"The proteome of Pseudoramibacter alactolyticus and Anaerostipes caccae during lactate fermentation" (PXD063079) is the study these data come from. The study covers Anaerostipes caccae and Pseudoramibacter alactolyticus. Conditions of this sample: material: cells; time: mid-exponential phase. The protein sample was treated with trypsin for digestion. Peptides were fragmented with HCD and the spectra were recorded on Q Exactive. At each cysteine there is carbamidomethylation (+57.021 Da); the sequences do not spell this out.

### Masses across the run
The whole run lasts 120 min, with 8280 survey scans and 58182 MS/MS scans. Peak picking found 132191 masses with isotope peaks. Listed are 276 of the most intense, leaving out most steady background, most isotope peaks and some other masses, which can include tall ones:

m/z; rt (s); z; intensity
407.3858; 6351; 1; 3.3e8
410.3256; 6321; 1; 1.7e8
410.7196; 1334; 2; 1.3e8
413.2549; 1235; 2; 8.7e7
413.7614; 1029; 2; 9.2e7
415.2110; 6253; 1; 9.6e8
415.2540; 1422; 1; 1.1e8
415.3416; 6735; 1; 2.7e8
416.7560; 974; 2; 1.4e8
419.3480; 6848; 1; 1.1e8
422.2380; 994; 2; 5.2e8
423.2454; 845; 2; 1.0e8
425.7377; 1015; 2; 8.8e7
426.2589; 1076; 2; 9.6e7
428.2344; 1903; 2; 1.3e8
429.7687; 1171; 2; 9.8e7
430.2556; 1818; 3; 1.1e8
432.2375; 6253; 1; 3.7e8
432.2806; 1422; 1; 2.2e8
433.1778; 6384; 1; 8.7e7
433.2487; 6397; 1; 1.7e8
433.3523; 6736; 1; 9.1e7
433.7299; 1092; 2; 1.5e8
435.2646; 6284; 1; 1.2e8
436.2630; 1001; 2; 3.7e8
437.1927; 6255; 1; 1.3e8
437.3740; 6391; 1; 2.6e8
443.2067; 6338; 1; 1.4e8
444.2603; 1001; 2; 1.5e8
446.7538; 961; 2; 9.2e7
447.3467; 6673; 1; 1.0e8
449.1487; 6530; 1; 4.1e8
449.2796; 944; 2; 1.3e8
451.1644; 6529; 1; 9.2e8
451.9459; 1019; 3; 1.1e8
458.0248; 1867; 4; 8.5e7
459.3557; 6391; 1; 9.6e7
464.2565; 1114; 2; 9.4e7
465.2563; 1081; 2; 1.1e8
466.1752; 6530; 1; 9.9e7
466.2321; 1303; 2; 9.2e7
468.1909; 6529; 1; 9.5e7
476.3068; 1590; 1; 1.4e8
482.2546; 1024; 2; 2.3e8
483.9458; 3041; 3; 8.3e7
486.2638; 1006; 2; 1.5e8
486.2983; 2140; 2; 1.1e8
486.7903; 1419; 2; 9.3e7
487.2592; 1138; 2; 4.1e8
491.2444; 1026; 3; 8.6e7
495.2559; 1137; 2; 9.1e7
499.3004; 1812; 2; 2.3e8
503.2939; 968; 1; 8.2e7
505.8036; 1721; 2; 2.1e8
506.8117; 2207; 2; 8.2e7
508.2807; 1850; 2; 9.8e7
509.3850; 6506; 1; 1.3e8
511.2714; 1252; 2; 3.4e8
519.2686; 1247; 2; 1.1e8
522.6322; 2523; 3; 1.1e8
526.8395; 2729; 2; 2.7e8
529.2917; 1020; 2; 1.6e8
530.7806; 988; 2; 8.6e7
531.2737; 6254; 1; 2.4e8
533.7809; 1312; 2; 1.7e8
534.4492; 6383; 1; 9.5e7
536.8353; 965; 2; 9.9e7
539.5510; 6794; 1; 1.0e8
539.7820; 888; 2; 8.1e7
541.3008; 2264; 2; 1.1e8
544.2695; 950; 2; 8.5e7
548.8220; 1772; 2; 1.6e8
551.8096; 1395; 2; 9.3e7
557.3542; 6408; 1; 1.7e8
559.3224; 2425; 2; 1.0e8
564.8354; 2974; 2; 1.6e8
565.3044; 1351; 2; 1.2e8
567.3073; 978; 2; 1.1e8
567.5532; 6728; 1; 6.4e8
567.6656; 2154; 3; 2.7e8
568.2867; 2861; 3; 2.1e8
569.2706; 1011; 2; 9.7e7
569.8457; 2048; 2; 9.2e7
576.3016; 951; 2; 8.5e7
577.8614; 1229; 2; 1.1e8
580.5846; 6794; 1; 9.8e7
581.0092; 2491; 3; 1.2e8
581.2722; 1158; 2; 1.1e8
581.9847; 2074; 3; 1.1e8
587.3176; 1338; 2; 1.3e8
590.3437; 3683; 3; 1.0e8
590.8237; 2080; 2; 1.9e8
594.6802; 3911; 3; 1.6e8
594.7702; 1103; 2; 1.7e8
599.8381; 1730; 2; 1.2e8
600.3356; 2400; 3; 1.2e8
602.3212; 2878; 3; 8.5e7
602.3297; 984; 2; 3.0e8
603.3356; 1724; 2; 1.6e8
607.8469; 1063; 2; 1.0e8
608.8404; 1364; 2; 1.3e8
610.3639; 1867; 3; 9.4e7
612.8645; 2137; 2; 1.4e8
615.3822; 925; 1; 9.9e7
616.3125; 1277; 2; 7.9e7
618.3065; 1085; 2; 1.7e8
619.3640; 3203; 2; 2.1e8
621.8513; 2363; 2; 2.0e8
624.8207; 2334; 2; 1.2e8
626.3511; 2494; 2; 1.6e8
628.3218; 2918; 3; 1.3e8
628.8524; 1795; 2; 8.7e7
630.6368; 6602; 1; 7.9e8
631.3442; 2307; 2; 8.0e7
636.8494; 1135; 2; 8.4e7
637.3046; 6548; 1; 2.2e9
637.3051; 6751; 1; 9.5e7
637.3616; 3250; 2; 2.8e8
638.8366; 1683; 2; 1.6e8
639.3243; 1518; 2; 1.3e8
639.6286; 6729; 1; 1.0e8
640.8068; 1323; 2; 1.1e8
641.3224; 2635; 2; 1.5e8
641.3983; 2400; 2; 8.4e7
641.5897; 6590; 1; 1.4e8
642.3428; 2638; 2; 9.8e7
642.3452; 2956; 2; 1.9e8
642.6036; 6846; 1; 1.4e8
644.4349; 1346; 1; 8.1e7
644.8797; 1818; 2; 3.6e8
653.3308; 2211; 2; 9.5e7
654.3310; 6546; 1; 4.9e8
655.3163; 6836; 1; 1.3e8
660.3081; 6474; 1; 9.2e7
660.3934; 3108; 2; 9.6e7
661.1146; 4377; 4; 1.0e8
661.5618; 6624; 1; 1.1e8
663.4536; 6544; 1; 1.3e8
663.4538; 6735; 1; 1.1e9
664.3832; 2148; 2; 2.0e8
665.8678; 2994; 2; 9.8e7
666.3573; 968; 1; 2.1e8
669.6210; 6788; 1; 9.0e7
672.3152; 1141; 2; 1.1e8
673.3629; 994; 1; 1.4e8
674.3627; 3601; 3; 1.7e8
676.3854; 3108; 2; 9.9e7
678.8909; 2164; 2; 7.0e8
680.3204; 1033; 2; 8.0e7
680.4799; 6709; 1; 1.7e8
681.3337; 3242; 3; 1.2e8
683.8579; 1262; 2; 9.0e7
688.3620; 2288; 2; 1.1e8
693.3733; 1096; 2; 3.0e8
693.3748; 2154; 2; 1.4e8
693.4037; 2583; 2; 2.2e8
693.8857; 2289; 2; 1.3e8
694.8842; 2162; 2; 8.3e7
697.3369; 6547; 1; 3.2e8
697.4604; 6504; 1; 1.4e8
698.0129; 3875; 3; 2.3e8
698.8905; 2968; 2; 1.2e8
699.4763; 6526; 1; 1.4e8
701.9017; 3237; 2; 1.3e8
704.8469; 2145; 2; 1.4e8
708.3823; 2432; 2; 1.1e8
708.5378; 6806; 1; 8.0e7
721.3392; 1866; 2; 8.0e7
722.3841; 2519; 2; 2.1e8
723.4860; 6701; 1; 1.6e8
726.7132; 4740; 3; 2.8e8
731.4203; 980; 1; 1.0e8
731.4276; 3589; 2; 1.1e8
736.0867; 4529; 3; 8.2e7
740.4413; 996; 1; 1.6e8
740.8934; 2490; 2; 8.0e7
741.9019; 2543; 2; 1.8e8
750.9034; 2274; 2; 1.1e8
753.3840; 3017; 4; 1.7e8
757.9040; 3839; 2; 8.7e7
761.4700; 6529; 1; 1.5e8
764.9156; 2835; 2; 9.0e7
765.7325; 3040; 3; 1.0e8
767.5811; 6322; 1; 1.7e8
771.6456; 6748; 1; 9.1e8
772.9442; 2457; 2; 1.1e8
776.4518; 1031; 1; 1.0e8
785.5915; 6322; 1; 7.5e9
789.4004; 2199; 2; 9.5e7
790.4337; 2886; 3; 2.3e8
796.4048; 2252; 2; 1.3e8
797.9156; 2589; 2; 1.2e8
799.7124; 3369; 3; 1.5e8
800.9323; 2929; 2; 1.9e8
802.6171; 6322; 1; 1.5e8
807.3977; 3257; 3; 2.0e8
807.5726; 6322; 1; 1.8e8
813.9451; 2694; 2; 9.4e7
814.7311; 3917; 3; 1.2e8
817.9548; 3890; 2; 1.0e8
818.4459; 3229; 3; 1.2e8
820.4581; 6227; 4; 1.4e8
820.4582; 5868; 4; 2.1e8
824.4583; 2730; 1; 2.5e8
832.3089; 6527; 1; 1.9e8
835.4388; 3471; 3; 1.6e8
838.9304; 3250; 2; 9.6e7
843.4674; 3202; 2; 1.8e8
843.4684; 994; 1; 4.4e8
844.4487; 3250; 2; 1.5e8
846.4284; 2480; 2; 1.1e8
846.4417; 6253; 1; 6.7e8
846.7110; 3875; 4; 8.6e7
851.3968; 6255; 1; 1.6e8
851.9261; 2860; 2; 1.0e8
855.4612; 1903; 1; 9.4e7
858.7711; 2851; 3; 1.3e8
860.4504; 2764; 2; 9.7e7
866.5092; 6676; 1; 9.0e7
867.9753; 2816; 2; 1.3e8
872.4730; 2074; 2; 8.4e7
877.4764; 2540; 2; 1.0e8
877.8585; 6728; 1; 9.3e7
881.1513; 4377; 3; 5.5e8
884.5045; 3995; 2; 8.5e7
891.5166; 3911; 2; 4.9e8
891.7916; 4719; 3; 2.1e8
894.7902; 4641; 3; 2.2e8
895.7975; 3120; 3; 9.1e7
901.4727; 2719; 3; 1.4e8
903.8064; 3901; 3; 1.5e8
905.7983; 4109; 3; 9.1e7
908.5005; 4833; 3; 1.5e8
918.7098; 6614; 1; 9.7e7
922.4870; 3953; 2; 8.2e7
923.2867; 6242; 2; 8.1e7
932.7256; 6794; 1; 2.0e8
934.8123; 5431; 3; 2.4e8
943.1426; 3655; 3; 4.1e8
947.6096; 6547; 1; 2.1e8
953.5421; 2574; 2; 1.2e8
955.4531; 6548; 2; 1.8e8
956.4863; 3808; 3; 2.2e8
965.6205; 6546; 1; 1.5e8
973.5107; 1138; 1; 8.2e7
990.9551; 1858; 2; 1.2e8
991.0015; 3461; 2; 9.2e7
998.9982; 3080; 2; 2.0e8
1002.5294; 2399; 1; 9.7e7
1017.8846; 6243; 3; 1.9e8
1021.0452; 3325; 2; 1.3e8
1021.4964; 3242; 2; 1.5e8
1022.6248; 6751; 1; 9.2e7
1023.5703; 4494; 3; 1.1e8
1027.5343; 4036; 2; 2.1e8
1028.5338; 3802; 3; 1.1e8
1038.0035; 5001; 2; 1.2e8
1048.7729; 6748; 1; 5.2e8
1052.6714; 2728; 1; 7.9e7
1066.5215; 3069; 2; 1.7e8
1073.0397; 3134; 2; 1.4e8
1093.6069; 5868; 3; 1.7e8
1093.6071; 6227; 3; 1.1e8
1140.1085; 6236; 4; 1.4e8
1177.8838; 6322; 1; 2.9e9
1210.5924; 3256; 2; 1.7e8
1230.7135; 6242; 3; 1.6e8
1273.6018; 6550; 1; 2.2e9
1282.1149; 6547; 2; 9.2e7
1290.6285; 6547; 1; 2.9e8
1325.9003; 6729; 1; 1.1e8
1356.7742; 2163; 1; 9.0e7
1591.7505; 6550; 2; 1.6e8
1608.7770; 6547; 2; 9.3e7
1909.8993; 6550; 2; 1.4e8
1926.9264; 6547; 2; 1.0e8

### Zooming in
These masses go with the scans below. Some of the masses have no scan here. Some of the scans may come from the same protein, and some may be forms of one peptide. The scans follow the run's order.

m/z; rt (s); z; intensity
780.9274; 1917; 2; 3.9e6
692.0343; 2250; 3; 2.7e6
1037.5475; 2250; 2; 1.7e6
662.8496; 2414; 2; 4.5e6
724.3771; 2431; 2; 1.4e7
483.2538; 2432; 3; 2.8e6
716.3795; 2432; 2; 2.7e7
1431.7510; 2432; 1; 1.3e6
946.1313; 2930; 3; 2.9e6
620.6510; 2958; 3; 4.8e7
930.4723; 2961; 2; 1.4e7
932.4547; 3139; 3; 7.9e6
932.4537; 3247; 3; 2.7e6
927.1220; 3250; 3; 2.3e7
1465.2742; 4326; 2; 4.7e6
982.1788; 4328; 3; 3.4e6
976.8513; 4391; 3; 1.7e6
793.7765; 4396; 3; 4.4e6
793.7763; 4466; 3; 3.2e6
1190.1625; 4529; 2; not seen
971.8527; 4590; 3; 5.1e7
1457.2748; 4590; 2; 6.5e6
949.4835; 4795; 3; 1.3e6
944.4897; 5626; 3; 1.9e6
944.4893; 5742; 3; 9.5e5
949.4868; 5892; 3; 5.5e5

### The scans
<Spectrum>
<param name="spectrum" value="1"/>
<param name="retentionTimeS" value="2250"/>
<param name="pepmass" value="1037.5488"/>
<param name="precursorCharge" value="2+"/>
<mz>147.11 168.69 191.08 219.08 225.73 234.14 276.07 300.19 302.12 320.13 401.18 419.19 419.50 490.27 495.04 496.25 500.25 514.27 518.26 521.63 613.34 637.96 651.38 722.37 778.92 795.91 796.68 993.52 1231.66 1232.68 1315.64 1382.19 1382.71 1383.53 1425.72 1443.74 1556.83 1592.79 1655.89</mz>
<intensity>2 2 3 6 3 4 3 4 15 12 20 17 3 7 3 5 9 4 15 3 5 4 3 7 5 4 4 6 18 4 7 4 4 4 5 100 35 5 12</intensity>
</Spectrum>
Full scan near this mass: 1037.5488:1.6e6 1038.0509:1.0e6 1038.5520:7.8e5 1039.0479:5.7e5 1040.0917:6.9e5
Ion assignments: 147.11 = y1, 191.08 = a2, 219.08 = b2, 234.14 = y2, 300.19 = TVV internal, 302.12 = b3-H2O, 320.13 = b3, 401.18 = b4-H2O, 419.19 = b4, 490.27 = a5, 500.25 = b5-H2O, 518.26 = b5, 613.34 = b6-H2O, 722.37 = y14^2+, 1231.66 = y12, 1425.72 = y14-H2O, 1443.74 = y14, 1556.83 = y15, 1655.89 = y16
Likeliest peptide: SMTVVLPDGEIVREGASVSK, very likely, 90%
From: Putative glycolate oxidase, subunit GlcD (HMP0721_1530, E6MHP5)

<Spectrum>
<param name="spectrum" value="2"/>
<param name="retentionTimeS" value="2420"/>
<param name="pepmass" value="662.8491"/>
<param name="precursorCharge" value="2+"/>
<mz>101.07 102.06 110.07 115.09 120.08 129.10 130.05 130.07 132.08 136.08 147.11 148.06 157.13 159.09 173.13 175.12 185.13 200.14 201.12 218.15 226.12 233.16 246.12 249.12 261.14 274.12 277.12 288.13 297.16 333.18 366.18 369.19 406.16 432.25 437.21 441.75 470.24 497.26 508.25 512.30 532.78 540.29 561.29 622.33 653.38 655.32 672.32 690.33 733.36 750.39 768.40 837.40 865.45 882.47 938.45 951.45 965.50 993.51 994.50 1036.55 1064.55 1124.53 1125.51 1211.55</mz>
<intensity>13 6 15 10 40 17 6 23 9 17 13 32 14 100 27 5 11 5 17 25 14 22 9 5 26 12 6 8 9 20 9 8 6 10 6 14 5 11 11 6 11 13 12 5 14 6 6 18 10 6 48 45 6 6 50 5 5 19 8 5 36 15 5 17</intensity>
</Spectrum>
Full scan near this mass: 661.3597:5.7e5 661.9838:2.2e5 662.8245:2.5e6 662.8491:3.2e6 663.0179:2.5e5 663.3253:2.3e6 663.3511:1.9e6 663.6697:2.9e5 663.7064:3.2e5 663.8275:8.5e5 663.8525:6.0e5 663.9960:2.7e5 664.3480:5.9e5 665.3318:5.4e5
Ion assignments: 101.07 = immonium Q, 102.06 = immonium E, 110.07 = immonium H, 120.08 = immonium F, 130.05 = y1-H2O, 148.06 = y1, 233.16 = a2, 297.16 = PQA internal, 366.18 = HLD internal, 437.21 = AHLD internal, 497.26 = b9^2+, 512.30 = a5, 532.78 = b10^2+, 540.29 = b5, 653.38 = b6, 672.32 = y6, 750.39 = b7-H2O, 768.40 = b7, 865.45 = b8, 993.51 = b9, 1064.55 = b10
Likeliest peptide: LFAAHLDPQALE, toss-up, 60% or LAFAHLDPQALE, toss-up, 40%
These differ by one swap of neighbours.
From: Putative glycolate oxidase, subunit GlcD (HMP0721_1530, E6MHP5), if the peptide is right

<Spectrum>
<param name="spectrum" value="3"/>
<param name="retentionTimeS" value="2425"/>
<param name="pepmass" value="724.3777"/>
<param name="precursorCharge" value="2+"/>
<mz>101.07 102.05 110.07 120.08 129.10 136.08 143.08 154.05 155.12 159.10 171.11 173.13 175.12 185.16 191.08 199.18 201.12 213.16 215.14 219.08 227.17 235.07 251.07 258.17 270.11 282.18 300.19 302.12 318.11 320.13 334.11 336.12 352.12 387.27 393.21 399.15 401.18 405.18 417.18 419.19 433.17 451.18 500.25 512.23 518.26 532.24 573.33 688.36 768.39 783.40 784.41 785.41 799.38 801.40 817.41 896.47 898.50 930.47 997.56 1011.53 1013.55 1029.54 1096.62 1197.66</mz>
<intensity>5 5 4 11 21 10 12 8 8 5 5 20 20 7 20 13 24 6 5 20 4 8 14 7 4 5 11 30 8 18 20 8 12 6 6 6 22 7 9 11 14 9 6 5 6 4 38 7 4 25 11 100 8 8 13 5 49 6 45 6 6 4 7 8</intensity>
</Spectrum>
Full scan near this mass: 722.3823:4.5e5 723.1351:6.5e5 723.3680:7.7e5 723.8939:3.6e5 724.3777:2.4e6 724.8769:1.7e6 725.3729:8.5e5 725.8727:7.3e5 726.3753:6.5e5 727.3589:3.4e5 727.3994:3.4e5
Ion assignments: 102.05 = immonium E, 173.13 = TV-CO internal, 175.12 = y1, 185.16 = VL-CO internal, 201.12 = TV internal, 213.16 = VL internal, 251.07 = b2, 270.11 = PDG internal, 282.18 = TVV-H2O internal, 300.19 = TVV internal, 334.11 = b3-H2O, 352.12 = b3, 387.27 = y3, 393.21 = y7^2+, 399.15 = PDGE internal, 433.17 = b4-H2O, 451.18 = b4, 512.23 = PDGEI internal, 532.24 = b5-H2O, 573.33 = y5, 688.36 = y6, 768.39 = y7-NH3, 785.41 = y7, 898.50 = y8, 997.56 = y9, 1096.62 = y10, 1197.66 = y11
Likeliest peptide: SM[Dioxidation]TVVLPDGEIVR, very likely, 85%
From: Putative glycolate oxidase, subunit GlcD (HMP0721_1530, E6MHP5)

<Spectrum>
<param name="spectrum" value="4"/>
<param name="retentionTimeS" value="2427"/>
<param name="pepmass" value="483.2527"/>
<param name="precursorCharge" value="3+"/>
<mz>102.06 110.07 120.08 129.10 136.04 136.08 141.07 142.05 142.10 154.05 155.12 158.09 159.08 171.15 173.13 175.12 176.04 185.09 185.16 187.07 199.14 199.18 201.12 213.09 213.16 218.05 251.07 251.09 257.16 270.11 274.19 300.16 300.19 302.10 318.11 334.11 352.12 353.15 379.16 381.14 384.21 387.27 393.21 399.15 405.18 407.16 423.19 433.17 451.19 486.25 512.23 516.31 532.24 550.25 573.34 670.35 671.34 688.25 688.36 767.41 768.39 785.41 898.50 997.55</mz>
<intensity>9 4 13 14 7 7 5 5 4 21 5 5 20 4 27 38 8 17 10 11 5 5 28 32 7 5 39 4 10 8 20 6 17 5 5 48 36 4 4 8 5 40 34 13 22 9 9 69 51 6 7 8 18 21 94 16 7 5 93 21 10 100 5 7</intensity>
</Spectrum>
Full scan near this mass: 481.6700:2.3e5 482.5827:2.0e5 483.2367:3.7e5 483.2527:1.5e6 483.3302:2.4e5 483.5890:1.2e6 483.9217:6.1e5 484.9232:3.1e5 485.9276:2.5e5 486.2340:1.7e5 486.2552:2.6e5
Same neutral mass as scan 3, at another charge and at about the same time. Shared peaks include that scan's b4, y1, y3, y5, y6, y7, y7^2+ and y8.
Ion assignments: 102.06 = immonium E, 158.09 = y1-NH3, 159.08 = GE-CO internal, 171.15 = VV-CO internal, 173.13 = TV-CO internal, 175.12 = y1, 185.09 = PD-CO internal, 185.16 = VL-CO internal, 187.07 = GE internal, 199.14 = VV internal, 201.12 = TV internal, 213.09 = PD internal, 213.16 = VL internal, 251.07 = b2, 257.16 = y2-NH3, 270.11 = PDG internal, 274.19 = y2, 300.16 = GEI internal, 300.19 = TVV internal, 302.10 = DGE internal, 334.11 = b3-H2O, 352.12 = b3, 384.21 = y7-H2O^2+, 387.27 = y3, 393.21 = y7^2+, 399.15 = PDGE internal, 423.19 = a4, 433.17 = b4-H2O, 451.19 = b4, 512.23 = PDGEI internal, 516.31 = y4, 532.24 = b5-H2O, 550.25 = b5, 573.34 = y5, 670.35 = y6-H2O, 671.34 = y6-NH3, 688.36 = y6, 767.41 = y7-H2O, 768.39 = y7-NH3, 785.41 = y7, 898.50 = y8
Likeliest peptide: SM[Dioxidation]TVVLPDGEIVR, very likely, 85%
From: Putative glycolate oxidase, subunit GlcD (HMP0721_1530, E6MHP5)

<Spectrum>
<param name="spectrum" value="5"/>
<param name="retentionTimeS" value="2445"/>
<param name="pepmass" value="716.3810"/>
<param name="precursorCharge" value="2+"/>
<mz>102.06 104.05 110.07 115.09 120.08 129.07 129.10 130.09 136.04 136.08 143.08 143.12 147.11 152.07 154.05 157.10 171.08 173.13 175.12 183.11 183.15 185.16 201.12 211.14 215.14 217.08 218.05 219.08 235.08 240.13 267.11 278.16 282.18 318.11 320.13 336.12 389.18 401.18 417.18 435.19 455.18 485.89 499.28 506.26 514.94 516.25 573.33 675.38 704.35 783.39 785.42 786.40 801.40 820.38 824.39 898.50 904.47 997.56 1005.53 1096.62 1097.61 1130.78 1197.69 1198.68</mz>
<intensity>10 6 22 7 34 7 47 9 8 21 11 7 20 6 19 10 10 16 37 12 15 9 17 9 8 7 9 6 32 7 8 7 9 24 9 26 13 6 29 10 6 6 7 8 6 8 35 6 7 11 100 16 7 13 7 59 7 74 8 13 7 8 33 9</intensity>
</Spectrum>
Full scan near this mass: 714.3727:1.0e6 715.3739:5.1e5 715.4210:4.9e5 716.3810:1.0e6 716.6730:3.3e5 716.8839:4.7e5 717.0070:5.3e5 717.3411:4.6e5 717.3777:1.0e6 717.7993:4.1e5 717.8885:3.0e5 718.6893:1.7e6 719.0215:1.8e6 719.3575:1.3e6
Compared with scan 4, the neutral mass is about 15.99 Da lighter. The peaks in common include scan 4's y1, y5, y7 and y8. Shifted by that mass: scan 4's b2 to 235.08, b3 to 336.12, b4 to 435.19.
Ion assignments: 102.06 = immonium E, 104.05 = immonium M, 171.08 = b2-CH4SO, 173.13 = TV-CO internal, 175.12 = y1, 183.11 = TV-H2O internal, 183.15 = LP-CO internal, 201.12 = TV internal, 211.14 = LP internal, 235.08 = b2, 318.11 = b3-H2O, 336.12 = b3, 417.18 = b4-H2O, 435.19 = b4, 516.25 = b5-H2O, 573.33 = y5, 785.42 = y7, 898.50 = y8, 997.56 = y9, 1096.62 = y10, 1197.69 = y11
Likeliest peptide: SM[Oxidation]TVVLPDGEIVR, near certain, 99%
From: Putative glycolate oxidase, subunit GlcD (HMP0721_1530, E6MHP5)

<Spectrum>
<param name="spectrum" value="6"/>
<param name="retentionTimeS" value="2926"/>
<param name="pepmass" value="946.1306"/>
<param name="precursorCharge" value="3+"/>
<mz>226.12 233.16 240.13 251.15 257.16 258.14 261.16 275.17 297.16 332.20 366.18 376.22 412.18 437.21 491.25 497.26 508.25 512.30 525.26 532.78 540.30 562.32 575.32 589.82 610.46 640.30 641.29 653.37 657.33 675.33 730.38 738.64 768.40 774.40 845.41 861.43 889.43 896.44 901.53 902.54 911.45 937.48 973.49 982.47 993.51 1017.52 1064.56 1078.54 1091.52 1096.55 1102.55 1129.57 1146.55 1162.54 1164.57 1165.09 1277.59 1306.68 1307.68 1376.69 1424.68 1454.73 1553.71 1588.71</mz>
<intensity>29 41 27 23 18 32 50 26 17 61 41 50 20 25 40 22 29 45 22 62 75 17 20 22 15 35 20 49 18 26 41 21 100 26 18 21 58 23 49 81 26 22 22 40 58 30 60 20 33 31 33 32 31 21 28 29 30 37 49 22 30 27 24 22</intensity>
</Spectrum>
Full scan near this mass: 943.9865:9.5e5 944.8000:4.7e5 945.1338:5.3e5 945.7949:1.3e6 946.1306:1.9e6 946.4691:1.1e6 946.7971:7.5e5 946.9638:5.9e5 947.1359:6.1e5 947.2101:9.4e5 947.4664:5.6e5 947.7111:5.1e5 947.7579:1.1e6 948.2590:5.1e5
Ion assignments: 233.16 = a2, 257.16 = y2-H2O, 258.14 = y2-NH3, 261.16 = b2, 275.17 = y2, 297.16 = PQA internal, 332.20 = b3, 366.18 = HLD internal, 376.22 = y3, 412.18 = DPQA internal, 437.21 = AHLD internal, 491.25 = y4, 497.26 = b9^2+, 512.30 = a5, 532.78 = b10^2+, 540.30 = b5, 653.37 = b6, 768.40 = b7, 993.51 = b9, 1064.56 = b10, 1164.57 = b20-H2O^2+, 1306.68 = b12, 1307.68 = b12 M+1
Likeliest peptide: LFAAHLDPQALEFM[Oxidation]EK[Acetyl]DVTMDTQK, likely, 70% or LFAAHLDPQALEFMEK[Acetyl]DVTM[Oxidation]DTQK, long shot, 20%
These differ only in where the modification sits.
From: Putative glycolate oxidase, subunit GlcD (HMP0721_1530, E6MHP5)

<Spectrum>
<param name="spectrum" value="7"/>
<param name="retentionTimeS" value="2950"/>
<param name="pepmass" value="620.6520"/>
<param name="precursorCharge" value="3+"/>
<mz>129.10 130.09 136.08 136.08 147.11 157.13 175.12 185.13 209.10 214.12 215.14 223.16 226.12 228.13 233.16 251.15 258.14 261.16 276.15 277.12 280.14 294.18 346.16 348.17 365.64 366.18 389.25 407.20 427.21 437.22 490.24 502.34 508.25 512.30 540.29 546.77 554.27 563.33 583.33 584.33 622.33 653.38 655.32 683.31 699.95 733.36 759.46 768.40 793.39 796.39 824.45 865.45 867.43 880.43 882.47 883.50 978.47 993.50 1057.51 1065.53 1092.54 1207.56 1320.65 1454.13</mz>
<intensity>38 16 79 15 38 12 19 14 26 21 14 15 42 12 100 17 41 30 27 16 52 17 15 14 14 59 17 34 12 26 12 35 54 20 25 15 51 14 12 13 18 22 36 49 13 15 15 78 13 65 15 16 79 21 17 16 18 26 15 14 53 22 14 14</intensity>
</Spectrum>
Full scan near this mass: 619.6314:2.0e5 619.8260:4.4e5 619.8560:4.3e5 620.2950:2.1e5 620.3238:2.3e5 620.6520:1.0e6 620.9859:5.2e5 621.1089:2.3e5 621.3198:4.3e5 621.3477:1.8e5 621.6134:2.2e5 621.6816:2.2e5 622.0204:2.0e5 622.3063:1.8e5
Ion assignments: 129.10 = y1-H2O, 130.09 = y1-NH3, 147.11 = y1, 157.13 = AL-CO internal, 185.13 = AL internal, 209.10 = AH internal, 223.16 = HL-CO internal, 226.12 = PQ internal, 233.16 = a2, 251.15 = HL internal, 258.14 = y2-H2O, 261.16 = b2, 276.15 = y2, 277.12 = EF internal, 280.14 = AAH internal, 366.18 = HLD internal, 407.20 = y3, 437.22 = AHLD internal, 512.30 = a5, 540.29 = b5, 546.77 = y9^2+, 554.27 = y4, 653.38 = b6, 683.31 = y5, 768.40 = b7, 796.39 = y6, 865.45 = b8, 867.43 = y7, 978.47 = y8-NH3, 993.50 = b9, 1092.54 = y9, 1207.56 = y10, 1320.65 = y11
Likeliest peptide: LFAAHLDPQALEFMEK, near certain, 99%
From: Putative glycolate oxidase, subunit GlcD (HMP0721_1530, E6MHP5)

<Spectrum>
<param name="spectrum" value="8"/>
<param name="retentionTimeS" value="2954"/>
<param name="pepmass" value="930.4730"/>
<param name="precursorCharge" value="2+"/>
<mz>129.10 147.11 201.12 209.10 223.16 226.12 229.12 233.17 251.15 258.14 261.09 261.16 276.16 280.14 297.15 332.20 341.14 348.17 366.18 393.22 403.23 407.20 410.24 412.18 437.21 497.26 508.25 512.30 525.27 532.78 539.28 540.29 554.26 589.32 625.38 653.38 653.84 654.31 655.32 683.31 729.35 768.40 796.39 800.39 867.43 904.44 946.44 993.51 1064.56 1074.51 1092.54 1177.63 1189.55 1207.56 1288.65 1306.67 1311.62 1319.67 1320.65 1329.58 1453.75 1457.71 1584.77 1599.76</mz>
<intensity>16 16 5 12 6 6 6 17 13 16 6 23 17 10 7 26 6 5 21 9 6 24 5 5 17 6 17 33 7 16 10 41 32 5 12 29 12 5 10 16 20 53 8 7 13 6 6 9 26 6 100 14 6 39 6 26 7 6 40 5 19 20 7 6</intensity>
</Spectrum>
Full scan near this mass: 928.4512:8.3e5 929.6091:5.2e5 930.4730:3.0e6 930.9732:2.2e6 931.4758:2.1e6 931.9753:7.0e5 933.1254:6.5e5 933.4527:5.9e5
The same neutral mass as scan 7, at another charge and at about the same time. The peaks in common include that scan's y3, y4, y5, y6, y7, y9, y10 and y11.
Ion assignments: 129.10 = y1-H2O, 147.11 = y1, 201.12 = LD-CO internal, 209.10 = AH internal, 223.16 = HL-CO internal, 226.12 = PQ internal, 229.12 = LD internal, 233.17 = a2, 251.15 = HL internal, 258.14 = y2-H2O, 261.09 = ME internal, 261.16 = b2, 276.16 = y2, 280.14 = AAH internal, 297.15 = PQA internal, 332.20 = b3, 341.14 = DPQ internal, 366.18 = HLD internal, 393.22 = AAHL internal, 403.23 = b4, 407.20 = y3, 410.24 = PQAL internal, 412.18 = DPQA internal, 437.21 = AHLD internal, 497.26 = b9^2+, 512.30 = a5, 532.78 = b10^2+, 539.28 = PQALE internal, 540.29 = b5, 554.26 = y4, 589.32 = b11^2+, 625.38 = a6, 653.38 = b6, 653.84 = b12^2+, 683.31 = y5, 729.35 = y12^2+, 768.40 = b7, 796.39 = y6, 800.39 = y14^2+, 867.43 = y7, 993.51 = b9, 1064.56 = b10, 1074.51 = y9-H2O, 1092.54 = y9, 1177.63 = b11, 1189.55 = y10-H2O, 1207.56 = y10, 1306.67 = b12, 1320.65 = y11, 1453.75 = b13, 1457.71 = y12, 1584.77 = b14, 1599.76 = y14
Likeliest peptide: LFAAHLDPQALEFMEK, near certain, 99%
From: Putative glycolate oxidase, subunit GlcD (HMP0721_1530, E6MHP5)

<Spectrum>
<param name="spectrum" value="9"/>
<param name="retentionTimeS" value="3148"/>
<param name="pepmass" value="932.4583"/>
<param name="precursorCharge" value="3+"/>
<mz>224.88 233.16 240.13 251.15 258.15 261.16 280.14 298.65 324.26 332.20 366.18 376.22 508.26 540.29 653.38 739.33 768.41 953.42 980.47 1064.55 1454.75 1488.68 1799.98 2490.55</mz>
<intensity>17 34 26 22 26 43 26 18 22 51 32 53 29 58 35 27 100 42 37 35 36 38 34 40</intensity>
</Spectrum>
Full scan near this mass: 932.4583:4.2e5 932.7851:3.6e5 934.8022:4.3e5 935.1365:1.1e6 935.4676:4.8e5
Ion assignments: 233.16 = a2, 258.15 = y2-NH3, 261.16 = b2, 280.14 = AAH internal, 332.20 = b3, 366.18 = HLD internal, 376.22 = y3, 540.29 = b5, 653.38 = b6, 739.33 = y6, 768.41 = b7, 953.42 = y8, 1064.55 = b10, 1488.68 = y12
Likeliest peptide: LFAAHLDPQALEFMEKDVTM[Oxidation]DTQK with an M+1 precursor, very likely, 90%
From: Putative glycolate oxidase, subunit GlcD (HMP0721_1530, E6MHP5)

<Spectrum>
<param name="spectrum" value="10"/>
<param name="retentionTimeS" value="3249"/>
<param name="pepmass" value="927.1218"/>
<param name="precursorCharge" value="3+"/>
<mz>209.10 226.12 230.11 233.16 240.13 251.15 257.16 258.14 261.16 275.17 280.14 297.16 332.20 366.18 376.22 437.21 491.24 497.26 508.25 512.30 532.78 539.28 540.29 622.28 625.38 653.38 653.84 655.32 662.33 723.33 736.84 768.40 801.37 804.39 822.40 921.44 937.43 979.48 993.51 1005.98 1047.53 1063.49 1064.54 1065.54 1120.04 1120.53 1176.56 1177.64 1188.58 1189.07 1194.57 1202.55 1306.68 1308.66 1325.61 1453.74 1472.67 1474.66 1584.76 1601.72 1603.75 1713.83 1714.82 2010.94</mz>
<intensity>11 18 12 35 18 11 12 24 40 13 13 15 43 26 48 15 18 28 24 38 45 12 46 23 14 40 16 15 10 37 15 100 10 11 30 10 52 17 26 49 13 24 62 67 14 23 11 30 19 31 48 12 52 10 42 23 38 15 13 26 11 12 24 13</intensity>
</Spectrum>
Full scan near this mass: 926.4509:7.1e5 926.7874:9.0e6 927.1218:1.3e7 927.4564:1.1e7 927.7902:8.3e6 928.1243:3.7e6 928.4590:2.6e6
Ion assignments: 209.10 = AH internal, 226.12 = PQ internal, 230.11 = TQ internal, 233.16 = a2, 251.15 = HL internal, 257.16 = y2-H2O, 258.14 = y2-NH3, 261.16 = b2, 275.17 = y2, 280.14 = AAH internal, 297.16 = PQA internal, 332.20 = b3, 366.18 = HLD internal, 376.22 = y3, 437.21 = AHLD internal, 491.24 = y4, 497.26 = b9^2+, 512.30 = a5, 532.78 = b10^2+, 539.28 = PQALE internal, 540.29 = b5, 622.28 = y5, 625.38 = a6, 653.38 = b6, 653.84 = b12^2+, 723.33 = y6, 736.84 = y12^2+, 768.40 = b7, 801.37 = y13^2+, 804.39 = y7-H2O, 822.40 = y7, 937.43 = y8, 993.51 = b9, 1005.98 = y17^2+, 1047.53 = b10-NH3, 1063.49 = y18^2+, 1064.54 = b10, 1065.54 = y9, 1120.04 = y19^2+, 1120.53 = y19^2+ M+1, 1176.56 = y10-H2O, 1177.64 = b11, 1188.58 = y20^2+, 1194.57 = y10, 1306.68 = b12, 1325.61 = y11, 1453.74 = b13, 1472.67 = y12, 1601.72 = y13, 1713.83 = b15, 1714.82 = y14, 2010.94 = y17
Likeliest peptide: LFAAHLDPQALEFMEKDVTMDTQK with an M+1 precursor, near certain, 99%
From: Putative glycolate oxidase, subunit GlcD (HMP0721_1530, E6MHP5)

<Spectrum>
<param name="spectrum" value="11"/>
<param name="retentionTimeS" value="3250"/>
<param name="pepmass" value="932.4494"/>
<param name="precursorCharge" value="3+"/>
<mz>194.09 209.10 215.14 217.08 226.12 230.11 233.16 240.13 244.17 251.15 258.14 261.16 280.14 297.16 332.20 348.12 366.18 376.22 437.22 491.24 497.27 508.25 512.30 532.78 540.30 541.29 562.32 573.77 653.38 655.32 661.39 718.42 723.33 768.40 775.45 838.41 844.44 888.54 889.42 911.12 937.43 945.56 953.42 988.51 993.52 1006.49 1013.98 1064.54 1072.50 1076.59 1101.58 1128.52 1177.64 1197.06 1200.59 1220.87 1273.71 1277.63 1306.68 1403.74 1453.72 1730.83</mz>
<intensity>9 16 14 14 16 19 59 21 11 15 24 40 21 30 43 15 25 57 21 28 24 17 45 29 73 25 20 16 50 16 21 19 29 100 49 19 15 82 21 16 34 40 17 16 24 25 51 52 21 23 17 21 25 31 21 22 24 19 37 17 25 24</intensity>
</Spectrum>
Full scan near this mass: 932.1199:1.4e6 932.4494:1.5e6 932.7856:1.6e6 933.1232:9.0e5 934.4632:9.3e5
Ion assignments: 209.10 = AH internal, 217.08 = DT internal, 226.12 = PQ internal, 230.11 = TQ internal, 233.16 = a2, 251.15 = HL internal, 258.14 = y2-NH3, 261.16 = b2, 280.14 = AAH internal, 297.16 = PQA internal, 332.20 = b3, 348.12 = TMD internal, 366.18 = HLD internal, 376.22 = y3, 491.24 = y4, 497.27 = b9^2+, 512.30 = a5, 532.78 = b10^2+, 540.30 = b5, 653.38 = b6, 723.33 = y6, 768.40 = b7, 937.43 = y8, 993.52 = b9, 1013.98 = y17^2+, 1064.54 = b10, 1177.64 = b11, 1306.68 = b12, 1453.72 = b13, 1730.83 = y14
Likeliest peptide: LFAAHLDPQALEFM[Oxidation]EKDVTMDTQK with an M+1 precursor, very likely, 90% or LFAAHLDPQALEFMEKDVTM[Oxidation]DTQK with an M+1 precursor, long shot, 10%
These differ only in where the modification sits.
From: Putative glycolate oxidase, subunit GlcD (HMP0721_1530, E6MHP5)

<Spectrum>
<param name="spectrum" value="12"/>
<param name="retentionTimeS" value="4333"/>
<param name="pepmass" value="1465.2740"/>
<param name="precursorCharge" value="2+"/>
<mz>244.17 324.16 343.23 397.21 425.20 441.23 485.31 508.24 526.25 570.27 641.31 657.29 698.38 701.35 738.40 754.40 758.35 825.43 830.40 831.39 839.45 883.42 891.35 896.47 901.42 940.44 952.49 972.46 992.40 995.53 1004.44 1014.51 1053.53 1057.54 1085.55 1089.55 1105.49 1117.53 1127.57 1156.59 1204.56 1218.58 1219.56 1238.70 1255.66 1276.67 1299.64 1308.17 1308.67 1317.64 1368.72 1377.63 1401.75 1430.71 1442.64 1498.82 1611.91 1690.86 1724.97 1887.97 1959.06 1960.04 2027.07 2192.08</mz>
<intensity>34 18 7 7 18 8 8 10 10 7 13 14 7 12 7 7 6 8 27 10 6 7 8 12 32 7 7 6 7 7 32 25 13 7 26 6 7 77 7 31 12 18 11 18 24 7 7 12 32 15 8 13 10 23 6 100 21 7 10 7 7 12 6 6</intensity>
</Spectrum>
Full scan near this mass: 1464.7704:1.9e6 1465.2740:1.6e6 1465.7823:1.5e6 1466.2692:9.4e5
Ion assignments: 244.17 = y2, 324.16 = PPE internal, 343.23 = y3, 425.20 = TPPE internal, 485.31 = y5, 526.25 = PPETT internal, 570.27 = PTLEE internal, 641.31 = PTLEEA internal, 657.29 = PPETTM internal, 701.35 = PYPTLE internal, 738.40 = b7, 839.45 = b8, 952.49 = b9-H2O, 1204.56 = b11, 1238.70 = y12, 1299.64 = b12-H2O, 1308.17 = y24^2+, 1308.67 = y24^2+ M+1, 1317.64 = b12, 1401.75 = y13, 1430.71 = b13, 1498.82 = y14, 1611.91 = y15, 1690.86 = b15, 1724.97 = y16, 1959.06 = y18
Likeliest peptide: VITPPETTMSM[Oxidation]IIPYPTLEEAIAAVPK with an M+1 precursor, very likely, 85%
From: Putative glycolate oxidase, subunit GlcD (HMP0721_1530, E6MHP5)

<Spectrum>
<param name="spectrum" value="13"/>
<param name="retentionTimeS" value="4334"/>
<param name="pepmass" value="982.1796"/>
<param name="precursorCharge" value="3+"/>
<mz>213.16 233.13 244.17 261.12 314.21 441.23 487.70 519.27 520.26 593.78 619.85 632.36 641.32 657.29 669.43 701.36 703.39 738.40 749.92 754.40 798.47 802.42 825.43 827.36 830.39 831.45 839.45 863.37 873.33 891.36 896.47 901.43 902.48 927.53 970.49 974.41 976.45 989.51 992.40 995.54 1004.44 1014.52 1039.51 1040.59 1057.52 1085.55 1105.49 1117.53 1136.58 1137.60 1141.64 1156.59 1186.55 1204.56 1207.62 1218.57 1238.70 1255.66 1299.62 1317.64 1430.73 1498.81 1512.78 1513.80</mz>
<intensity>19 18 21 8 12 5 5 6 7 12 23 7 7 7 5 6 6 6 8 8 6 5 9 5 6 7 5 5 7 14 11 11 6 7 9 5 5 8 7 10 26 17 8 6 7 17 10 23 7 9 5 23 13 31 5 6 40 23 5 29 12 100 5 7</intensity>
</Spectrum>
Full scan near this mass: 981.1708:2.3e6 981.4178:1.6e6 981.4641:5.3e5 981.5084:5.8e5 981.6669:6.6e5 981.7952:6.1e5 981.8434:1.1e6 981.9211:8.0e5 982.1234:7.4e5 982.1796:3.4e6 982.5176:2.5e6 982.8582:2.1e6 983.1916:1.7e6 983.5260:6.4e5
Ion assignments: 213.16 = b2, 244.17 = y2, 314.21 = b3, 441.23 = PTLE internal, 619.85 = y12^2+, 641.32 = PTLEEA internal, 669.43 = y7, 738.40 = b7, 749.92 = y14^2+, 798.47 = y8, 839.45 = b8, 927.53 = y9, 1040.59 = y10, 1141.64 = y11, 1238.70 = y12, 1498.81 = y14
Likeliest peptide: VITPPETTM[Oxidation]SM[Oxidation]IIPYPTLEEAIAAVPK, toss-up, 50% or VITPPETTMSM[Oxidation]IIP[Oxidation]YPTLEEAIAAVPK, toss-up, 40%
These differ only in where the modification sits.
From: Putative glycolate oxidase, subunit GlcD (HMP0721_1530, E6MHP5)

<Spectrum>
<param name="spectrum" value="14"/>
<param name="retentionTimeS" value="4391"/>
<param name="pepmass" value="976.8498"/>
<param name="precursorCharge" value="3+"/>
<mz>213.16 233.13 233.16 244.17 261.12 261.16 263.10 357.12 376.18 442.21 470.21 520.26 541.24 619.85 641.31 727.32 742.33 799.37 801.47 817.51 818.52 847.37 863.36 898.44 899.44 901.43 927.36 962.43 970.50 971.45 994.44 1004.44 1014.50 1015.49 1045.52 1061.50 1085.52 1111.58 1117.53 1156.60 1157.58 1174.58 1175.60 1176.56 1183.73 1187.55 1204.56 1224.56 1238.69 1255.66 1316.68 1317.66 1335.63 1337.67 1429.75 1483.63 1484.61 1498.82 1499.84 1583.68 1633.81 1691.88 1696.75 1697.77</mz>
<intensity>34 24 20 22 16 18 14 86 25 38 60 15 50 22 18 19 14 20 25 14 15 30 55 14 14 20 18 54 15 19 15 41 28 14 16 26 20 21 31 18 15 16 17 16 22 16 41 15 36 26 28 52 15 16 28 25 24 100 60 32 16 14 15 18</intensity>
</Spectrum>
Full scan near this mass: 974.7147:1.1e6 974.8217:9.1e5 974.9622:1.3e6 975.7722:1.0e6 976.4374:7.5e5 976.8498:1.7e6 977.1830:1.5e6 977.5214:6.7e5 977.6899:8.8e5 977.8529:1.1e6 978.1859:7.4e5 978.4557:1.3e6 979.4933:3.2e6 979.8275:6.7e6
Ion assignments: 213.16 = b2, 244.17 = y2, 619.85 = y12^2+, 970.50 = b9, 1176.56 = a11, 1204.56 = b11, 1238.69 = y12, 1317.66 = b12, 1498.82 = y14
Likeliest peptide: VITPPETTMSM[Oxidation]IIPYPTLEEAIAAVPK, long shot, 15% or VITPPETTM[Oxidation]SMIIPYPTLEEAIAAVPK, long shot, 10%
These differ only in where the modification sits.
From: Putative glycolate oxidase, subunit GlcD (HMP0721_1530, E6MHP5), if the peptide is right

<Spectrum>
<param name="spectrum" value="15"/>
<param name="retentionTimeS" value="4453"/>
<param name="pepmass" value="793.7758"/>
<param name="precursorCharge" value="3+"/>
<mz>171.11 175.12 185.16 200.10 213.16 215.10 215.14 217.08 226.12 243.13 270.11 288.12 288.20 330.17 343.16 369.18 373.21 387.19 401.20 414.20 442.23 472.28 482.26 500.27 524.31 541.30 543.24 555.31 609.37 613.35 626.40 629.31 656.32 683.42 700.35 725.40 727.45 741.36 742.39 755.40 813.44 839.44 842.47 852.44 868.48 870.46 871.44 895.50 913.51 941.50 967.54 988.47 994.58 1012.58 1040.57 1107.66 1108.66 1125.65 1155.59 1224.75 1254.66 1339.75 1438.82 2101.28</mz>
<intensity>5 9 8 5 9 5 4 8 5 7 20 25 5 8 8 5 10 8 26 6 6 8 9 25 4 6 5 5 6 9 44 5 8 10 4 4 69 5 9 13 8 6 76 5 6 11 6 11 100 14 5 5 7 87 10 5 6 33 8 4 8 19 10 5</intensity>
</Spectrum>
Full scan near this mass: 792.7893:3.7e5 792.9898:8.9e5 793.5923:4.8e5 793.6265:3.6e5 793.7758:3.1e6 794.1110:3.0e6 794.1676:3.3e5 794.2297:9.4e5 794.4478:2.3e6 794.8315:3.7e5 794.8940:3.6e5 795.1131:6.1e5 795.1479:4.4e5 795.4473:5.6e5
Ion assignments: 171.11 = AV internal, 175.12 = y1, 185.16 = IV-CO internal, 200.10 = AGA internal, 213.16 = IV internal, 215.10 = VD internal, 215.14 = EI-CO internal, 217.08 = SE internal, 226.12 = PQ internal, 243.13 = EI internal, 270.11 = b3-H2O, 288.12 = b3, 288.20 = y2, 330.17 = SEI internal, 343.16 = GAVD internal, 373.21 = a4, 387.19 = VADT internal, 401.20 = b4, 472.28 = a5, 482.26 = b5-H2O, 500.27 = b5, 609.37 = y5-NH3, 613.35 = b6, 626.40 = y5, 727.45 = y6, 742.39 = b7, 813.44 = b8, 842.47 = y7, 852.44 = b9-H2O, 870.46 = b9, 895.50 = y8-H2O, 913.51 = y8, 941.50 = b10, 994.58 = y9-H2O, 1012.58 = y9, 1040.57 = b11, 1107.66 = y10-H2O, 1108.66 = y10-H2O M+1, 1125.65 = y10, 1155.59 = b12, 1224.75 = y11, 1254.66 = b13, 1339.75 = y12, 1438.82 = y13
Likeliest peptide: ASEIVLEAGAVDVLVADTPQLLR, near certain, 99%
From: Putative glycolate oxidase, subunit GlcD (HMP0721_1530, E6MHP5)

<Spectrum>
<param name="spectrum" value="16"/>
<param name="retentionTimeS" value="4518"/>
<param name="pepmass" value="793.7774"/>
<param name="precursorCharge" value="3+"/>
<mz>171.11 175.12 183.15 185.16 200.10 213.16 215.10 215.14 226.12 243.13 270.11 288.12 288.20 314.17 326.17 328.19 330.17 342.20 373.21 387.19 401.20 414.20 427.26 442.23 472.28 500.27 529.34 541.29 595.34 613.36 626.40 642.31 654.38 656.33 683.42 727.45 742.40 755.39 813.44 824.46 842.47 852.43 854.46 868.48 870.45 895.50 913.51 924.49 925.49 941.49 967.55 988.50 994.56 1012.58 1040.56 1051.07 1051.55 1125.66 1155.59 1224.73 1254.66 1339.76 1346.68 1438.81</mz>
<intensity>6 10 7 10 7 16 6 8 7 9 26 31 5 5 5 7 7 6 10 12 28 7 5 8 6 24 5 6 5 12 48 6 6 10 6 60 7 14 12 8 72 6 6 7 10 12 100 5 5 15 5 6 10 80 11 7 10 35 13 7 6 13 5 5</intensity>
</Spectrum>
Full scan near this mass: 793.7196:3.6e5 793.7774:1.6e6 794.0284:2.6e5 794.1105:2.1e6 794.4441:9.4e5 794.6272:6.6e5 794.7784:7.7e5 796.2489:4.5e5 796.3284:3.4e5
The same precursor as scan 15. Recurring here: that scan's y6, y7, y8, y9, y10, y11, y12 and y13.
Ion assignments: 171.11 = AV internal, 175.12 = y1, 185.16 = IV-CO internal, 200.10 = AGA internal, 213.16 = IV internal, 215.10 = VD internal, 215.14 = EI-CO internal, 226.12 = PQ internal, 243.13 = EI internal, 270.11 = b3-H2O, 288.12 = b3, 288.20 = y2, 314.17 = LEA internal, 328.19 = DVL internal, 330.17 = SEI internal, 342.20 = EIV internal, 373.21 = a4, 387.19 = VADT internal, 401.20 = b4, 427.26 = VDVL internal, 472.28 = a5, 500.27 = b5, 529.34 = y4, 595.34 = b6-H2O, 613.36 = b6, 626.40 = y5, 727.45 = y6, 742.40 = b7, 813.44 = b8, 824.46 = y7-H2O, 842.47 = y7, 870.45 = b9, 895.50 = y8-H2O, 913.51 = y8, 941.49 = b10, 994.56 = y9-H2O, 1012.58 = y9, 1040.56 = b11, 1125.66 = y10, 1155.59 = b12, 1224.73 = y11, 1254.66 = b13, 1339.76 = y12, 1438.81 = y13
Likeliest peptide: ASEIVLEAGAVDVLVADTPQLLR, near certain, 99%
From: Putative glycolate oxidase, subunit GlcD (HMP0721_1530, E6MHP5)

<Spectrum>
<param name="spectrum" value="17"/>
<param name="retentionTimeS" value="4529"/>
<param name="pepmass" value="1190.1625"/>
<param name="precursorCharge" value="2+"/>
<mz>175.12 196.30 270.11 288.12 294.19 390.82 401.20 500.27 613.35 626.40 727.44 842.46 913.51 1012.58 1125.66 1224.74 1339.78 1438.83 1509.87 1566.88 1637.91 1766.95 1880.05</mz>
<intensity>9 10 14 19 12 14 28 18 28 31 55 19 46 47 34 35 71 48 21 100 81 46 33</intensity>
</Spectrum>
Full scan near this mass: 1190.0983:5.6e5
Same neutral mass as scan 16, at another charge and at about the same time. Shared peaks include that scan's y6, y7, y8, y9, y10, y11, y12 and y13.
Ion assignments: 175.12 = y1, 270.11 = b3-H2O, 288.12 = b3, 401.20 = b4, 500.27 = b5, 613.35 = b6, 626.40 = y5, 727.44 = y6, 842.46 = y7, 913.51 = y8, 1012.58 = y9, 1125.66 = y10, 1224.74 = y11, 1339.78 = y12, 1438.83 = y13, 1509.87 = y14, 1566.88 = y15, 1637.91 = y16, 1766.95 = y17, 1880.05 = y18
Likeliest peptide: ASEIVLEAGAVDVLVADTPQLLR, near certain, 99%
From: Putative glycolate oxidase, subunit GlcD (HMP0721_1530, E6MHP5)

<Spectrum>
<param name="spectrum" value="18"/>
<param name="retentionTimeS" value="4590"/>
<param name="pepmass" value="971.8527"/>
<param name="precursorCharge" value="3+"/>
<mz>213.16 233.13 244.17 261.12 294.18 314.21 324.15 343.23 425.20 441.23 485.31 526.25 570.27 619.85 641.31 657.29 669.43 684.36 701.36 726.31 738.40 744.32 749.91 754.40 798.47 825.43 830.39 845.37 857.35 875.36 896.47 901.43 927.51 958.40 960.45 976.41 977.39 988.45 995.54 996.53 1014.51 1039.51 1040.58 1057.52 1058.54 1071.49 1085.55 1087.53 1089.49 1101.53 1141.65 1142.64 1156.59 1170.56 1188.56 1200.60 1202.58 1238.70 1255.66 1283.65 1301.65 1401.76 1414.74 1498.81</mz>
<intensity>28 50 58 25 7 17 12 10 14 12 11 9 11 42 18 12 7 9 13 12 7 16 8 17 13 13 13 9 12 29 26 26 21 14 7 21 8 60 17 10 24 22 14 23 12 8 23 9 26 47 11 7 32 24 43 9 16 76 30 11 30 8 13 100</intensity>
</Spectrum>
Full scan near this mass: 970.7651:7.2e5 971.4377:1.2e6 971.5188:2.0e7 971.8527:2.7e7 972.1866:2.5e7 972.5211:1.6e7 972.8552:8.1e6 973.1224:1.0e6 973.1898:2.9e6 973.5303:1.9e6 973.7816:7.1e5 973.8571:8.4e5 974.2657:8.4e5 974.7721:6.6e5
Ion assignments: 213.16 = b2, 233.13 = PY-CO internal, 244.17 = y2, 261.12 = PY internal, 314.21 = b3, 324.15 = PPE internal, 343.23 = y3, 425.20 = TPPE internal, 441.23 = PTLE internal, 485.31 = y5, 526.25 = PPETT internal, 570.27 = PTLEE internal, 619.85 = y12^2+, 641.31 = PTLEEA internal, 657.29 = PPETTM internal, 669.43 = y7, 738.40 = b7, 749.91 = y14^2+, 798.47 = y8, 927.51 = y9, 1039.51 = b10-H2O, 1057.52 = b10, 1141.65 = y11, 1170.56 = b11-H2O, 1188.56 = b11, 1238.70 = y12, 1283.65 = b12-H2O, 1301.65 = b12, 1401.76 = y13, 1414.74 = b13, 1498.81 = y14
Likeliest peptide: VITPPETTMSMIIPYPTLEEAIAAVPK with an M+1 precursor, near certain, 99%
From: Putative glycolate oxidase, subunit GlcD (HMP0721_1530, E6MHP5)

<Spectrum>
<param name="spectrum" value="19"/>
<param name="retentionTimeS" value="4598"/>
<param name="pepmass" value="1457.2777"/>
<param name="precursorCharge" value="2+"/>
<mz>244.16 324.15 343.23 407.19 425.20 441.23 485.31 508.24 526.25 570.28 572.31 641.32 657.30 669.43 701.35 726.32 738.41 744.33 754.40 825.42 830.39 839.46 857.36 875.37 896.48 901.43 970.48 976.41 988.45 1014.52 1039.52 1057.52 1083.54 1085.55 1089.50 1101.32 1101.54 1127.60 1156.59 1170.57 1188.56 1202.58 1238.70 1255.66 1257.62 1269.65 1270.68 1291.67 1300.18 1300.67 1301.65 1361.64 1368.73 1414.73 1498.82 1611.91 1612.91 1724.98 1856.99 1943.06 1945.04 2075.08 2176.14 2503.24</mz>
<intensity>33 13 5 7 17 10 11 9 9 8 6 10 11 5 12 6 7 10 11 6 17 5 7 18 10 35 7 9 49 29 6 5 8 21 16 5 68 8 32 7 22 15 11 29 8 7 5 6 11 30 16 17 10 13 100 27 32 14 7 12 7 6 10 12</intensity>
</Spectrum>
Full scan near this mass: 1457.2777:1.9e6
Ion assignments: 244.16 = y2, 324.15 = PPE internal, 343.23 = y3, 425.20 = TPPE internal, 441.23 = PTLE internal, 485.31 = y5, 526.25 = PPETT internal, 570.28 = PTLEE internal, 572.31 = PYPTL internal, 641.32 = PTLEEA internal, 669.43 = y7, 701.35 = PYPTLE internal, 738.41 = b7, 839.46 = b8, 970.48 = b9, 1039.52 = b10-H2O, 1057.52 = b10, 1170.57 = b11-H2O, 1188.56 = b11, 1238.70 = y12, 1291.67 = y24-NH3^2+, 1300.18 = y24^2+, 1300.67 = y24^2+ M+1, 1301.65 = b12, 1414.73 = b13, 1498.82 = y14, 1611.91 = y15, 1612.91 = y15 M+1, 1724.98 = y16, 1943.06 = y18
Likeliest peptide: VITPPETTMSMIIPYPTLEEAIAAVPK with an M+1 precursor, near certain, 99%
From: Putative glycolate oxidase, subunit GlcD (HMP0721_1530, E6MHP5)

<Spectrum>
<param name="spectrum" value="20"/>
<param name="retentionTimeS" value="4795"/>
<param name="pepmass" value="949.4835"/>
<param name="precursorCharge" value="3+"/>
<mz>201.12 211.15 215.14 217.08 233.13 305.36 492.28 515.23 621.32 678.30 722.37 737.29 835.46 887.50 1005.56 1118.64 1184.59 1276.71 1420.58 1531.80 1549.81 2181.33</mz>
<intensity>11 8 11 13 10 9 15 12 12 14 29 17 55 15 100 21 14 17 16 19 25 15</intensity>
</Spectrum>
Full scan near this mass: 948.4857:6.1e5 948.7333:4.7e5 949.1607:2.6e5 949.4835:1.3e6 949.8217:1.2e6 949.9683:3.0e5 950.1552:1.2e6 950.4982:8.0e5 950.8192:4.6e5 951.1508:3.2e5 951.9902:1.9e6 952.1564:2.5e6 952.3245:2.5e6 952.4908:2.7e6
Ion assignments: 201.12 = SL internal, 215.14 = TL internal, 217.08 = SE internal, 492.28 = y4, 621.32 = y5, 678.30 = b7-H2O, 722.37 = y6, 835.46 = y7, 1005.56 = y9, 1118.64 = y10, 1276.71 = y12, 1531.80 = y15-H2O, 1549.81 = y15
Likeliest peptide: TSSGYSLLDLM[Oxidation]IGSEGTLGIITEMTLK, very likely, 90%
From: Putative glycolate oxidase, subunit GlcD (HMP0721_1530, E6MHP5)

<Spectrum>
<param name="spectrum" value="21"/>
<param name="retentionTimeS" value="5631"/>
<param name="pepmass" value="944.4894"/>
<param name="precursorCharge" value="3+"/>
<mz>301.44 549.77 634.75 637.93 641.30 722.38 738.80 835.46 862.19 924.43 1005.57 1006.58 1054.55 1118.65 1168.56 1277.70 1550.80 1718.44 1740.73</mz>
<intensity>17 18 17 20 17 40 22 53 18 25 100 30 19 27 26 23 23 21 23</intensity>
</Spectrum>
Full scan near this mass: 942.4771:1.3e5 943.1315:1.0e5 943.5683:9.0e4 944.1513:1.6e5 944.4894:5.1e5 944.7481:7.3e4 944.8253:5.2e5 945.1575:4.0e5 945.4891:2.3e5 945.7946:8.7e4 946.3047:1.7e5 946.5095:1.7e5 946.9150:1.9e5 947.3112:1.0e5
Ion assignments: 722.38 = y6, 835.46 = y7, 924.43 = b9, 1005.57 = y9, 1118.65 = y10, 1168.56 = b11
Likeliest peptide: TSSGYSLLDLMIGSEGTLGIITEMTLK with an M+1 precursor, toss-up, 60%
From: Putative glycolate oxidase, subunit GlcD (HMP0721_1530, E6MHP5), if the peptide is right

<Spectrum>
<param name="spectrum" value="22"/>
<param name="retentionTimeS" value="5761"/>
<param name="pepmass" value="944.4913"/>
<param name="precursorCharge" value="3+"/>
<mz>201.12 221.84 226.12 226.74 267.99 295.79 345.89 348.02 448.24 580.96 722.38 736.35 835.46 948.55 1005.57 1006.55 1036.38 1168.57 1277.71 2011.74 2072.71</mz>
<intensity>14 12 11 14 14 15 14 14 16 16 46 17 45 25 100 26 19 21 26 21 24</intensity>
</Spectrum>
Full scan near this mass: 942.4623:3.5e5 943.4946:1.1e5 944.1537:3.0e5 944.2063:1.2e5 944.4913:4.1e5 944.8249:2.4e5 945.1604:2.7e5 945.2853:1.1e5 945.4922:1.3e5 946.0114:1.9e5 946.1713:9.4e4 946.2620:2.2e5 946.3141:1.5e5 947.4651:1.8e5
Ion assignments: 201.12 = SL internal, 722.38 = y6, 835.46 = y7, 948.55 = y8, 1005.57 = y9, 1168.57 = b11
Likeliest peptide: TSSGYSLLDLMIGSEGTLGIITEMTLK with an M+1 precursor, toss-up, 60%
From: Putative glycolate oxidase, subunit GlcD (HMP0721_1530, E6MHP5), if the peptide is right

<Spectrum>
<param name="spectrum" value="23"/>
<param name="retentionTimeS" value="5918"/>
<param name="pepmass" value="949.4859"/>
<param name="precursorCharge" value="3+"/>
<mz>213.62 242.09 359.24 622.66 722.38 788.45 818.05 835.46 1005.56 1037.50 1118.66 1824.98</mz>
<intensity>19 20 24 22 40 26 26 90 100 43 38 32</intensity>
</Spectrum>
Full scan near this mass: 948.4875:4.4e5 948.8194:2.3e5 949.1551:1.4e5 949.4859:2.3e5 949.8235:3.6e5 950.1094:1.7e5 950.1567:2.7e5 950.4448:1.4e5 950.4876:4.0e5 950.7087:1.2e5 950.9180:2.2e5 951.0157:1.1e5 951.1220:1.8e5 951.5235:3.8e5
The same precursor as scan 20, but 19 min later. Shared peaks include scan 20's y6, y7, y9 and y10.
Ion assignments: 722.38 = y6, 835.46 = y7, 1005.56 = y9, 1037.50 = b10, 1118.66 = y10
Likeliest peptide: TSSGYSLLDLM[Oxidation]IGSEGTLGIITEMTLK, toss-up, 60%
From: Putative glycolate oxidase, subunit GlcD (HMP0721_1530, E6MHP5), if the peptide is right

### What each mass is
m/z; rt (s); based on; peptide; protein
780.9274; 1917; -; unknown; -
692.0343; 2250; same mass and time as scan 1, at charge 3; SMTVVLPDGEIVREGASVSK; Putative glycolate oxidase, subunit GlcD (E6MHP5)
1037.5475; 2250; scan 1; SMTVVLPDGEIVREGASVSK; Putative glycolate oxidase, subunit GlcD (E6MHP5)
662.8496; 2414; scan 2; LFAAHLDPQALE (uncertain); Putative glycolate oxidase, subunit GlcD (E6MHP5), if the peptide is right
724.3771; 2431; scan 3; SM[Dioxidation]TVVLPDGEIVR; Putative glycolate oxidase, subunit GlcD (E6MHP5)
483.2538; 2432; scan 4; SM[Dioxidation]TVVLPDGEIVR; Putative glycolate oxidase, subunit GlcD (E6MHP5)
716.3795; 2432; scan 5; SM[Oxidation]TVVLPDGEIVR; Putative glycolate oxidase, subunit GlcD (E6MHP5)
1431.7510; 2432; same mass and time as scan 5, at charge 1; SM[Oxidation]TVVLPDGEIVR; Putative glycolate oxidase, subunit GlcD (E6MHP5)
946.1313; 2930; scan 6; LFAAHLDPQALEFM[Oxidation]EK[Acetyl]DVTMDTQK (site uncertain); Putative glycolate oxidase, subunit GlcD (E6MHP5)
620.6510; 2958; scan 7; LFAAHLDPQALEFMEK; Putative glycolate oxidase, subunit GlcD (E6MHP5)
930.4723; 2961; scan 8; LFAAHLDPQALEFMEK; Putative glycolate oxidase, subunit GlcD (E6MHP5)
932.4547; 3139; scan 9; LFAAHLDPQALEFMEKDVTM[Oxidation]DTQK with an M+1 precursor; Putative glycolate oxidase, subunit GlcD (E6MHP5)
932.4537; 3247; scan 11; LFAAHLDPQALEFM[Oxidation]EKDVTMDTQK with an M+1 precursor (site uncertain); Putative glycolate oxidase, subunit GlcD (E6MHP5)
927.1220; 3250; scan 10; LFAAHLDPQALEFMEKDVTMDTQK with an M+1 precursor; Putative glycolate oxidase, subunit GlcD (E6MHP5)
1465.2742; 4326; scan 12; VITPPETTMSM[Oxidation]IIPYPTLEEAIAAVPK with an M+1 precursor; Putative glycolate oxidase, subunit GlcD (E6MHP5)
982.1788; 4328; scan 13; VITPPETTM[Oxidation]SM[Oxidation]IIPYPTLEEAIAAVPK (site uncertain); Putative glycolate oxidase, subunit GlcD (E6MHP5)
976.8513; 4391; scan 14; VITPPETTMSM[Oxidation]IIPYPTLEEAIAAVPK (only a guess); Putative glycolate oxidase, subunit GlcD (E6MHP5), if the peptide is right
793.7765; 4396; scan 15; ASEIVLEAGAVDVLVADTPQLLR; Putative glycolate oxidase, subunit GlcD (E6MHP5)
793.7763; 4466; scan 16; ASEIVLEAGAVDVLVADTPQLLR; Putative glycolate oxidase, subunit GlcD (E6MHP5)
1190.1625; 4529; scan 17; ASEIVLEAGAVDVLVADTPQLLR; Putative glycolate oxidase, subunit GlcD (E6MHP5)
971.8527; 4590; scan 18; VITPPETTMSMIIPYPTLEEAIAAVPK with an M+1 precursor; Putative glycolate oxidase, subunit GlcD (E6MHP5)
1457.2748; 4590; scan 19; VITPPETTMSMIIPYPTLEEAIAAVPK with an M+1 precursor; Putative glycolate oxidase, subunit GlcD (E6MHP5)
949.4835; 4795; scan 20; TSSGYSLLDLM[Oxidation]IGSEGTLGIITEMTLK; Putative glycolate oxidase, subunit GlcD (E6MHP5)
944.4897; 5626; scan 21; TSSGYSLLDLMIGSEGTLGIITEMTLK with an M+1 precursor (uncertain); Putative glycolate oxidase, subunit GlcD (E6MHP5), if the peptide is right
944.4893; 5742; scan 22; TSSGYSLLDLMIGSEGTLGIITEMTLK with an M+1 precursor (uncertain); Putative glycolate oxidase, subunit GlcD (E6MHP5), if the peptide is right
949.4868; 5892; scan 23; TSSGYSLLDLM[Oxidation]IGSEGTLGIITEMTLK (uncertain); Putative glycolate oxidase, subunit GlcD (E6MHP5), if the peptide is right

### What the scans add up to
- Scans 1, 3, 4, 5, 6, 7, 8, 9, 10, 11, 12, 13, 15, 16, 17, 18, 19 and 20: 7 peptides of Putative glycolate oxidase, subunit GlcD (HMP0721_1530, E6MHP5). These scans cover residues 172-269 and 308-330 of its 478 residues. Scans 2, 14, 21, 22 and 23 may belong here too.